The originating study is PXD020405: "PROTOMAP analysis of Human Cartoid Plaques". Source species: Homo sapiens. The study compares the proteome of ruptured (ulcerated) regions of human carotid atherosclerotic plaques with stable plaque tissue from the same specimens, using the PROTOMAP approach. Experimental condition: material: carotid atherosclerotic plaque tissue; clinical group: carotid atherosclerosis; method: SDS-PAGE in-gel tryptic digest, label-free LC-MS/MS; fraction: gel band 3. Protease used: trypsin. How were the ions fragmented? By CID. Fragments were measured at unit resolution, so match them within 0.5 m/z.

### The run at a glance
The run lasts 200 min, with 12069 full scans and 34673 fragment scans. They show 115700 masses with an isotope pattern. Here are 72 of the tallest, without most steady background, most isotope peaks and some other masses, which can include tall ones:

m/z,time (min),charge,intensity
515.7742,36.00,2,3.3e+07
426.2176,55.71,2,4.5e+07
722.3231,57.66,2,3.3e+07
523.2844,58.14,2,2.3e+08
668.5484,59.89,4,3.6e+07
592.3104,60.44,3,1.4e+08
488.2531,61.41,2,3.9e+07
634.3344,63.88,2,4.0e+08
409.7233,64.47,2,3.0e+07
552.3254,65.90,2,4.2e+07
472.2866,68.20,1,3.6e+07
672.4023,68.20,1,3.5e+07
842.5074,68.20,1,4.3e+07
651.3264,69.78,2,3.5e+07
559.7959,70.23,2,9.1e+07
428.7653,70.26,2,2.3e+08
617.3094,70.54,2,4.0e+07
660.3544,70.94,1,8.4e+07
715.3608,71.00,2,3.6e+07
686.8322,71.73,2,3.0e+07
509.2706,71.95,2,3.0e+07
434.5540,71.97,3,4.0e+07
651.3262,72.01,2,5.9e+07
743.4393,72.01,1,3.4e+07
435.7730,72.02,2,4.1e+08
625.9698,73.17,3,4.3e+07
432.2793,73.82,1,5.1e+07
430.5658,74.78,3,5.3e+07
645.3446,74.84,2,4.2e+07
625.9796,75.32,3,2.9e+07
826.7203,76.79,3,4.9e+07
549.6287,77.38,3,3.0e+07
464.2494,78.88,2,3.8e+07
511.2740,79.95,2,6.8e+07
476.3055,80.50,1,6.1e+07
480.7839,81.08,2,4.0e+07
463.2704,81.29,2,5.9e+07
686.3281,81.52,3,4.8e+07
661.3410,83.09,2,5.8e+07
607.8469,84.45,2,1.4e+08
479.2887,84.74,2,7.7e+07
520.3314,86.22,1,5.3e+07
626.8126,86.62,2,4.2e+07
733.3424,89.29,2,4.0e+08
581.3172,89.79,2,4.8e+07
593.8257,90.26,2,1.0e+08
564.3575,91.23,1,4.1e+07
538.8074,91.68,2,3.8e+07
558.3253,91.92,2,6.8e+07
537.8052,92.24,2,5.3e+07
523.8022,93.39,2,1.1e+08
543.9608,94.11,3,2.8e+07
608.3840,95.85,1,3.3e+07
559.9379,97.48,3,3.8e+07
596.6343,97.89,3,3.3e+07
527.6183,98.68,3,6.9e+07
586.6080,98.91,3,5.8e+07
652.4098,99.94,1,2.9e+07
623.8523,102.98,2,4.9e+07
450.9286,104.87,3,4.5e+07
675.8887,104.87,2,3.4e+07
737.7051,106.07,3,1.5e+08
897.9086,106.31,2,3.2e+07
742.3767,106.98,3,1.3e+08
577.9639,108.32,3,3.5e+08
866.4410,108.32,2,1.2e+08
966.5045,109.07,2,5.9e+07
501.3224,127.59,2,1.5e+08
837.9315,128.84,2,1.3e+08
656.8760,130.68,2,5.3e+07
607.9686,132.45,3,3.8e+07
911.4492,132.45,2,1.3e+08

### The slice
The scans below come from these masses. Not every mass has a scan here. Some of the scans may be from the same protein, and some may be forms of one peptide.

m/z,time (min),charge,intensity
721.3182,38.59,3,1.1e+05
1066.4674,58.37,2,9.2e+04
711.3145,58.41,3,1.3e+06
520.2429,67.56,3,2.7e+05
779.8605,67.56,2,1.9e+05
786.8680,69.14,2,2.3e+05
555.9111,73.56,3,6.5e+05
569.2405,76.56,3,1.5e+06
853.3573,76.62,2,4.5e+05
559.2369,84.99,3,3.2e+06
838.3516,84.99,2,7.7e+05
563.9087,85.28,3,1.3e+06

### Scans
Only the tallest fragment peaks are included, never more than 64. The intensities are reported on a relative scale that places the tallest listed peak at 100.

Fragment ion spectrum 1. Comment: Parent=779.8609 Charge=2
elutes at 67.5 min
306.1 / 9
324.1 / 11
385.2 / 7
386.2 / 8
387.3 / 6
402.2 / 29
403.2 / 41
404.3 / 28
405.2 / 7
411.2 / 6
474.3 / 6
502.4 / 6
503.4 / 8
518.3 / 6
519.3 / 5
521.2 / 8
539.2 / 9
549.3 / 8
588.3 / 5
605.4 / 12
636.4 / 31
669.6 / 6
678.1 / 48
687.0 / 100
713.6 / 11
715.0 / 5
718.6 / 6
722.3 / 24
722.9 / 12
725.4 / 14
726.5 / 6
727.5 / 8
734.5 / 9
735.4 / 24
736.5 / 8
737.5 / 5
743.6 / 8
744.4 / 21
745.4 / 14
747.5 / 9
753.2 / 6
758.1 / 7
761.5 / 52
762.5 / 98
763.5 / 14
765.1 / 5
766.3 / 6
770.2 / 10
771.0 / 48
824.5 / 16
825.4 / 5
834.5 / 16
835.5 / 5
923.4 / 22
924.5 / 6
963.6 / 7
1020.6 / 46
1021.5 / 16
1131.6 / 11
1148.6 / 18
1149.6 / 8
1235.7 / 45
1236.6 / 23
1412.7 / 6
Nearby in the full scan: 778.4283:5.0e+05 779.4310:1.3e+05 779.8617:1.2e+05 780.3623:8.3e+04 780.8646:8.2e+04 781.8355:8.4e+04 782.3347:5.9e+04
Plausible peptides:
  DAHSQGEVVSC[Carbamidomethyl]LEK [almost certain]
Protein: Golgi apparatus protein 1 (GLG1, Q92896)
Fragment annotation:
  306.1 b3-H2O
  324.1 b3
  411.2 b4
  521.2 b5-H2O
  539.2 b5
  549.3 y4
  636.4 y5
  678.1 y12-H2O++
  687.0 y12++
  713.6 y13-H2O++
  725.4 b7
  726.5 b7 M+1
  735.4 y6
  736.5 y6 M+1
  771.0 p-H2O++
  824.5 b8
  825.4 b8 M+1
  834.5 y7
  835.5 y7 M+1
  923.4 b9
  924.5 b9 M+1
  963.6 y8
  1020.6 y9
  1021.5 y9 M+1
  1131.6 y10-NH3
  1148.6 y10
  1149.6 y10 M+1
  1235.7 y11
  1236.6 y11 M+1
  1412.7 b13

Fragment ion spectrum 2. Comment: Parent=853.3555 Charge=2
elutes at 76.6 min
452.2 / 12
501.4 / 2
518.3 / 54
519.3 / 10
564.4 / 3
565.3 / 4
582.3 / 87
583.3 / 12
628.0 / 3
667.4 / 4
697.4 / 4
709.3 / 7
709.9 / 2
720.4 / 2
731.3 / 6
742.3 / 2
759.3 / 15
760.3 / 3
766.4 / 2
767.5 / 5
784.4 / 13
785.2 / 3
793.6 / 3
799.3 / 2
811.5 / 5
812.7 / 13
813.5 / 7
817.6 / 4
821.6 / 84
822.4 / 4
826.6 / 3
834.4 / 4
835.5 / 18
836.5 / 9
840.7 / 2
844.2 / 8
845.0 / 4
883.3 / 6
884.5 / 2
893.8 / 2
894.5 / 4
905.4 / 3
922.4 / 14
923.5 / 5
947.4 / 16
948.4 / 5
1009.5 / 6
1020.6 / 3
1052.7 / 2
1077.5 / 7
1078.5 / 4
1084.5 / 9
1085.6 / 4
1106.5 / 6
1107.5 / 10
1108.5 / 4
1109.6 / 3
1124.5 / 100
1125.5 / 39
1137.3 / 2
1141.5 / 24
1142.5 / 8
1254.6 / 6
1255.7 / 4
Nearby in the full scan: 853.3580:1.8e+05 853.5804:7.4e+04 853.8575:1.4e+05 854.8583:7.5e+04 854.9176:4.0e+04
Plausible peptides:
  C[Propionamide]NYLGHYSDPM[Oxidation]YR [about even]
  C[Propionamide]NYLGHYSDP[Oxidation]MYR [less likely]
The site of the modification is ambiguous.
Protein: Thrombospondin-1 (THBS1, P07996), if the peptide is right
Fragment annotation, taking the likeliest candidate:
  452.2 b3
  564.4 y4-H2O
  582.3 y4
  583.3 y4 M+1
  697.4 y5
  731.3 a6
  742.3 b6-NH3
  759.3 b6
  760.3 b6 M+1
  784.4 y6
  785.2 y6 M+1
  905.4 b7-NH3
  922.4 b7
  923.5 b7 M+1
  947.4 y7
  948.4 y7 M+1
  1009.5 b8
  1084.5 y8
  1085.6 y8 M+1
  1106.5 b9-H2O
  1107.5 b9-NH3
  1108.5 b9-NH3 M+1
  1124.5 b9
  1125.5 b9 M+1
  1141.5 y9
  1142.5 y9 M+1
  1254.6 y10
  1255.7 y10 M+1

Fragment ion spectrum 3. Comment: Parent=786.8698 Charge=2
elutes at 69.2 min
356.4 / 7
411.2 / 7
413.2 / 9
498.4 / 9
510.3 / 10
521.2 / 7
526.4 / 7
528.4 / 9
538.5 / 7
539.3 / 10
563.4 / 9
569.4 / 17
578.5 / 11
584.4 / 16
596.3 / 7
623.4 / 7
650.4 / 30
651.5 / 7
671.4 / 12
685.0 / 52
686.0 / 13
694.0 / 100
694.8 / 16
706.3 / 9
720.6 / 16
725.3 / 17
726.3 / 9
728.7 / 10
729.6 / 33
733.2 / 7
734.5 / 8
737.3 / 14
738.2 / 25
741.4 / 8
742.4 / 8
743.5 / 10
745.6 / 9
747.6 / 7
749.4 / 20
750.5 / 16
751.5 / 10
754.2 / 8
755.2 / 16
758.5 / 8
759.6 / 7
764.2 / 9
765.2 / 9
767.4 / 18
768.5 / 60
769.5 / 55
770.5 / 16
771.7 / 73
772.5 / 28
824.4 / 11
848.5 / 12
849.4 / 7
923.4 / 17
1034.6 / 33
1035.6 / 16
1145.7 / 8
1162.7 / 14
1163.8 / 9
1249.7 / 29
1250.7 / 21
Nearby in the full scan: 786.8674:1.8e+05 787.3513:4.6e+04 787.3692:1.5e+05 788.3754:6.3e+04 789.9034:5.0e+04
Compared with scan 1, this peptide measures about 14.02 Da heavier. The peaks in common include that scan's b4, b5, b7, b8 and b9. Shifted by that mass: that scan's y4 to 563.4, y5 to 650.4, y6 to 749.4, y7 to 848.5, y9 to 1034.6.
Plausible peptides:
  DAHSQGEVVSC[Propionamide]LEK [more likely than not]
Protein: Golgi apparatus protein 1 (GLG1, Q92896), if the peptide is right
Fragment annotation:
  411.2 b4
  521.2 b5-H2O
  539.3 b5
  563.4 y4
  596.3 b6
  650.4 y5
  651.5 y5 M+1
  685.0 y12-H2O++
  694.0 y12++
  725.3 b7
  726.3 b7 M+1
  729.6 y13++
  749.4 y6
  824.4 b8
  848.5 y7
  849.4 y7 M+1
  923.4 b9
  1034.6 y9
  1035.6 y9 M+1
  1145.7 y10-NH3
  1162.7 y10
  1163.8 y10 M+1
  1249.7 y11
  1250.7 y11 M+1

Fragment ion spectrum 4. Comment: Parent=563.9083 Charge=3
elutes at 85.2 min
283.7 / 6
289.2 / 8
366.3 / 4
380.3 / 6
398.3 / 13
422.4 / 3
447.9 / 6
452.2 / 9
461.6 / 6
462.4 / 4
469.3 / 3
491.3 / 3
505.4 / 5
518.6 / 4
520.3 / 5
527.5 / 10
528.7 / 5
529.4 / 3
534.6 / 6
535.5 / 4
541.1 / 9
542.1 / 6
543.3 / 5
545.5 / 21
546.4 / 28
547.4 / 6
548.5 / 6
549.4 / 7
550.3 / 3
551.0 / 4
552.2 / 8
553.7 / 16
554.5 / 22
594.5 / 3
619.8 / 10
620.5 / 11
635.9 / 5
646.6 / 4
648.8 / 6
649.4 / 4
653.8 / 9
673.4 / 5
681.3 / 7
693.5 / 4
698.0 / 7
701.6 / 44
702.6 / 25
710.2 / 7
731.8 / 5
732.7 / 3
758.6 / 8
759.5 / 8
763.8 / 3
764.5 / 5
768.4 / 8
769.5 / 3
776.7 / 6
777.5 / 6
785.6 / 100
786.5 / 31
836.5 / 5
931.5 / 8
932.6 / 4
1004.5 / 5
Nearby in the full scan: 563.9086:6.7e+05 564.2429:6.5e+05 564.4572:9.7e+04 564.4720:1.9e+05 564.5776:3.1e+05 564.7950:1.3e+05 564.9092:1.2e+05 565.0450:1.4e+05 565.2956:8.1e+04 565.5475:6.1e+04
Plausible peptides:
  C[Propionamide]NYLGHYSDPMYR [more likely than not]
Protein: Thrombospondin-1 (THBS1, P07996), if the peptide is right
Fragment annotation:
  289.2 b2
  380.3 b6++
  452.2 b3
  469.3 y3
  553.7 b9-H2O++
  554.5 y9-H2O++ or b9-NH3++
  619.8 y10++
  681.3 y5
  701.6 y11++
  768.4 y6
  769.5 y6 M+1
  931.5 y7
  932.6 y7 M+1

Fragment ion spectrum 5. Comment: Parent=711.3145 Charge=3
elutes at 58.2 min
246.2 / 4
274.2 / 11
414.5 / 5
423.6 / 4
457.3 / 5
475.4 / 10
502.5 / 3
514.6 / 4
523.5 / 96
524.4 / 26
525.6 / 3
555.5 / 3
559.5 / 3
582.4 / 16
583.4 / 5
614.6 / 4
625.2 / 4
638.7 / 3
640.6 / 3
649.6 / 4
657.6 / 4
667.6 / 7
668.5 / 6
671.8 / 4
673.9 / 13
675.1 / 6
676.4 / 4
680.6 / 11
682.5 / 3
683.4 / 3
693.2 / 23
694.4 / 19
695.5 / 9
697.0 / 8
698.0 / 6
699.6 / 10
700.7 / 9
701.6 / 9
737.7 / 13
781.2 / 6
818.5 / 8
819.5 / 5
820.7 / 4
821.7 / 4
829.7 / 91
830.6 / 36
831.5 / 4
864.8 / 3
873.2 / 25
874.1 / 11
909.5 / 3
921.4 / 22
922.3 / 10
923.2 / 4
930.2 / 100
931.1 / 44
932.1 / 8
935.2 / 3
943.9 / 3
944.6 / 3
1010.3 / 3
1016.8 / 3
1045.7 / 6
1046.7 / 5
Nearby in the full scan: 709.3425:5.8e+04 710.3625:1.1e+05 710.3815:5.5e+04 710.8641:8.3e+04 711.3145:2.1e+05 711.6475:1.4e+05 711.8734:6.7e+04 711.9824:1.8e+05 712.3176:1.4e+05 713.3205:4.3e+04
Plausible peptides:
  LC[Carbamidomethyl]NSPSPQMNGKPC[Carbamidomethyl]EGEAR [almost certain]
Protein: Thrombospondin-1 (THBS1, P07996)
Fragment annotation:
  274.2 b2
  457.3 b4-H2O
  475.4 b4
  502.5 y9++
  559.5 y10++
  582.4 y16+++
  673.9 y18+++
  737.7 y13++
  781.2 y14++
  818.5 y7
  819.5 y7 M+1
  829.7 y15++
  873.2 y16++
  930.2 y17++

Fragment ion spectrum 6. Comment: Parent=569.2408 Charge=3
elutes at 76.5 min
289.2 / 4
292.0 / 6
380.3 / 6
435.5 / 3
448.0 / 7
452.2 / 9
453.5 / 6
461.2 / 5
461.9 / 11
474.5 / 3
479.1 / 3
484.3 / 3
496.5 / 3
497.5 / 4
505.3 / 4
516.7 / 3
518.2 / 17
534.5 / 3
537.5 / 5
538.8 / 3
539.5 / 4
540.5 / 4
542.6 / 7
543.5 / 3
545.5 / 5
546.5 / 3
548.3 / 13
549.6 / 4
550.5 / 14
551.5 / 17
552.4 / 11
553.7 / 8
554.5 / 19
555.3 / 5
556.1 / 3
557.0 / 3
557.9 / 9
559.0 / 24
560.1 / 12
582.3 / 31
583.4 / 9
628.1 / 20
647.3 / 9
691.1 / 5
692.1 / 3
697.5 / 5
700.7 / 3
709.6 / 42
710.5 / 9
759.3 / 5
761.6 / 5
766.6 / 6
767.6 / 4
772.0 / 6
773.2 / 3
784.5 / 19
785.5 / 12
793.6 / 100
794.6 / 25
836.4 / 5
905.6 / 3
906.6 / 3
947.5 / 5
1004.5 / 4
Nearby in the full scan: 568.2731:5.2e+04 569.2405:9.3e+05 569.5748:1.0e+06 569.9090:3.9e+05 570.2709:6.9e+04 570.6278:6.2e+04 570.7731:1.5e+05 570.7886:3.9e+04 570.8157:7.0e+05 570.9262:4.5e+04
Plausible peptides:
  C[Propionamide]NYLGHYSDPM[Oxidation]YR [about even]
  C[Propionamide]NYLGHYSDP[Oxidation]MYR [less likely]
The site of the modification is ambiguous.
Protein: Thrombospondin-1 (THBS1, P07996), if the peptide is right
Fragment annotation, taking the likeliest candidate:
  289.2 b2
  380.3 b6++
  452.2 b3
  461.9 b7++
  548.3 b4-NH3
  582.3 y4
  583.4 y4 M+1
  628.1 y10++
  697.5 y5
  709.6 y11++
  759.3 b6
  784.5 y6
  785.5 y6 M+1
  947.5 y7

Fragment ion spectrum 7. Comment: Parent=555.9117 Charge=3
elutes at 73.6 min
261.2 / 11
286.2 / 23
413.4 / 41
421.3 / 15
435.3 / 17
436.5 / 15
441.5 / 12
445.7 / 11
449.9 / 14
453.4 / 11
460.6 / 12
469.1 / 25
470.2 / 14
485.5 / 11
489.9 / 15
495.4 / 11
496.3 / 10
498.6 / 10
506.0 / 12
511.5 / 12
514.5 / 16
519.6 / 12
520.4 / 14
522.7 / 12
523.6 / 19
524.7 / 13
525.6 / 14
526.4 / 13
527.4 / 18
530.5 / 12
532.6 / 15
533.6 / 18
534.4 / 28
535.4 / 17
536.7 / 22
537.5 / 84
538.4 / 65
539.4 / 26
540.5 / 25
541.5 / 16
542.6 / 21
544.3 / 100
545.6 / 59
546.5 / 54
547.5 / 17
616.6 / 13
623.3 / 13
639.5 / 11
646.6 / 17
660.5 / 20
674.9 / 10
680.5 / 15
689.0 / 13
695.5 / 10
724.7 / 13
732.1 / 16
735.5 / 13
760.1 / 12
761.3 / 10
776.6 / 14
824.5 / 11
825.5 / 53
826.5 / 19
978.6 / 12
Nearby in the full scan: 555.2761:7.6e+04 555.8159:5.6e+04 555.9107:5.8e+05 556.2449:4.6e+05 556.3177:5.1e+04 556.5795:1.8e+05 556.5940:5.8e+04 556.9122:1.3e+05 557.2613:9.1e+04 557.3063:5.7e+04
Plausible peptides:
  DC[Propionamide]VGDVTENQIC[Carbamidomethyl]NK [about even]
Protein: Thrombospondin-1 (THBS1, P07996), if the peptide is right
Fragment annotation:
  261.2 y2
  421.3 y3
  445.7 b8++
  453.4 y7++
  534.4 y4
  623.3 b11++
  639.5 y11++
  689.0 y12++

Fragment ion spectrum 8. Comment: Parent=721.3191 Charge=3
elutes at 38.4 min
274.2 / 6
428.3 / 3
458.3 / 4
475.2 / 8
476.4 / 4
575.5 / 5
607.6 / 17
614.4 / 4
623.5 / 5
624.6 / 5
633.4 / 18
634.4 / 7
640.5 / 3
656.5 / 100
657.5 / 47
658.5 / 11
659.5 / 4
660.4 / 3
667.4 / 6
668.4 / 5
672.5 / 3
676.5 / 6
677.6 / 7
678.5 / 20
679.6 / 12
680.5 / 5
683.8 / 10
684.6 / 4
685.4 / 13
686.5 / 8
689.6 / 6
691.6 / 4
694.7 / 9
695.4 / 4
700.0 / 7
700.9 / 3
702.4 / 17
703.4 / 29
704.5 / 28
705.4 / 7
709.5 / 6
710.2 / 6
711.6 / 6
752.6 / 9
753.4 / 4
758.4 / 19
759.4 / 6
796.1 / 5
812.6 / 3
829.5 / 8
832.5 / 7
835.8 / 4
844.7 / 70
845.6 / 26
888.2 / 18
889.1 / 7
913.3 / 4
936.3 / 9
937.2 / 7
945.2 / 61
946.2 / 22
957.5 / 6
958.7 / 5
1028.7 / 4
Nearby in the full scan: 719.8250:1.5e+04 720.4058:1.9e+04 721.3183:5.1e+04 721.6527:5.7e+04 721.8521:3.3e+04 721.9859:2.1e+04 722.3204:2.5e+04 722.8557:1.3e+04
Plausible peptides:
  LC[Carbamidomethyl]NSPSPQM[Oxidation]NGKPC[Carbamidomethyl]EGE[Methyl]AR [about even]
  LC[Carbamidomethyl]NSPSPQM[Oxidation]NGKPC[Carbamidomethyl]E[Methyl]GEAR [less likely]
  LC[Carbamidomethyl]NSPSP[Oxidation]QMNGKPC[Carbamidomethyl]EGE[Methyl]AR [less likely]
The site of the modification is ambiguous.
Protein: Thrombospondin-1 (THBS1, P07996)
Fragment annotation, taking the likeliest candidate:
  274.2 b2
  428.3 y4-H2O
  475.2 b4
  683.8 y18+++
  752.6 y13++
  832.5 y7
  844.7 y15++
  888.2 y16++
  945.2 y17++

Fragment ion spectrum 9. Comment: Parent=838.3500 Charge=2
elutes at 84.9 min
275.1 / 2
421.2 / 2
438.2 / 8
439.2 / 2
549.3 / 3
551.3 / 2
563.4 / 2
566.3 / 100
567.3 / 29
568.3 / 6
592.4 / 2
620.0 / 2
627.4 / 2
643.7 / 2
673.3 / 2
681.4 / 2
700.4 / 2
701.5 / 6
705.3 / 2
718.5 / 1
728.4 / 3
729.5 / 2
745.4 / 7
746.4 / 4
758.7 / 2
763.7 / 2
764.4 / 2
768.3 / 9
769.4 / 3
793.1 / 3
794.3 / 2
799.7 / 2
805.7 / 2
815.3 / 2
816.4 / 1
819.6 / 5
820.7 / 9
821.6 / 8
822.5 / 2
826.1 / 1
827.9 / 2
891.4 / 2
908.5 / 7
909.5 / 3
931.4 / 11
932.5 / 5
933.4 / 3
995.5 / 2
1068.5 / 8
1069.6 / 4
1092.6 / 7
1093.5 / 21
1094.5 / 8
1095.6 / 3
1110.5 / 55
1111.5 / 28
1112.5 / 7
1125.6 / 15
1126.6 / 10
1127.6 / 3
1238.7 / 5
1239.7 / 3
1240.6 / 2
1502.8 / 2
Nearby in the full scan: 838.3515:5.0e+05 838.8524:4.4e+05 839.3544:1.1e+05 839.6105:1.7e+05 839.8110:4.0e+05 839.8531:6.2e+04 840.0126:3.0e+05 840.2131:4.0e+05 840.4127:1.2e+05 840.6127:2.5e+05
Plausible peptides:
  C[Carbamidomethyl]NYLGHYSDPMYR [almost certain]
Protein: Thrombospondin-1 (THBS1, P07996)
Fragment annotation:
  275.1 b2
  438.2 b3
  439.2 b3 M+1
  549.3 y4-NH3
  551.3 b4
  566.3 y4
  567.3 y4 M+1
  681.4 y5
  701.5 y11++
  728.4 b6-NH3
  745.4 b6
  746.4 b6 M+1
  768.3 y6
  769.4 y6 M+1
  891.4 b7-NH3
  908.5 b7
  909.5 b7 M+1
  931.4 y7
  932.5 y7 M+1
  995.5 b8
  1068.5 y8
  1069.6 y8 M+1
  1092.6 b9-H2O
  1093.5 b9-NH3
  1094.5 b9-NH3 M+1
  1110.5 b9
  1111.5 b9 M+1
  1125.6 y9
  1126.6 y9 M+1
  1238.7 y10
  1239.7 y10 M+1

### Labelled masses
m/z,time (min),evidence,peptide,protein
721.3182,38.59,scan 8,LC[Carbamidomethyl]NSPSPQM[Oxidation]NGKPC[Carbamidomethyl]EGE[Methyl]AR (site uncertain),THBS1
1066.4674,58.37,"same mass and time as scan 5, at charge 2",LC[Carbamidomethyl]NSPSPQMNGKPC[Carbamidomethyl]EGEAR,THBS1
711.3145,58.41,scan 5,LC[Carbamidomethyl]NSPSPQMNGKPC[Carbamidomethyl]EGEAR,THBS1
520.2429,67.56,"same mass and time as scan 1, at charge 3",DAHSQGEVVSC[Carbamidomethyl]LEK,GLG1
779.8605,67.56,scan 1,DAHSQGEVVSC[Carbamidomethyl]LEK,GLG1
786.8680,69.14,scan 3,DAHSQGEVVSC[Propionamide]LEK (uncertain),"GLG1, if the peptide is right"
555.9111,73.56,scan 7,DC[Propionamide]VGDVTENQIC[Carbamidomethyl]NK (uncertain),"THBS1, if the peptide is right"
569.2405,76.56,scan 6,C[Propionamide]NYLGHYSDPM[Oxidation]YR (uncertain),"THBS1, if the peptide is right"
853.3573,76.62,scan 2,C[Propionamide]NYLGHYSDPM[Oxidation]YR (uncertain),"THBS1, if the peptide is right"
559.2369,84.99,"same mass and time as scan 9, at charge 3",C[Carbamidomethyl]NYLGHYSDPMYR,THBS1
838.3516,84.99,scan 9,C[Carbamidomethyl]NYLGHYSDPMYR,THBS1
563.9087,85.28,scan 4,C[Propionamide]NYLGHYSDPMYR (uncertain),"THBS1, if the peptide is right"

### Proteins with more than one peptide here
- Scans 5, 8 and 9: 2 peptides of Thrombospondin-1 (THBS1, P07996). These scans cover residues 461-479 and 663-675 of its 1170 residues. Scans 2, 4, 6 and 7 may belong here too.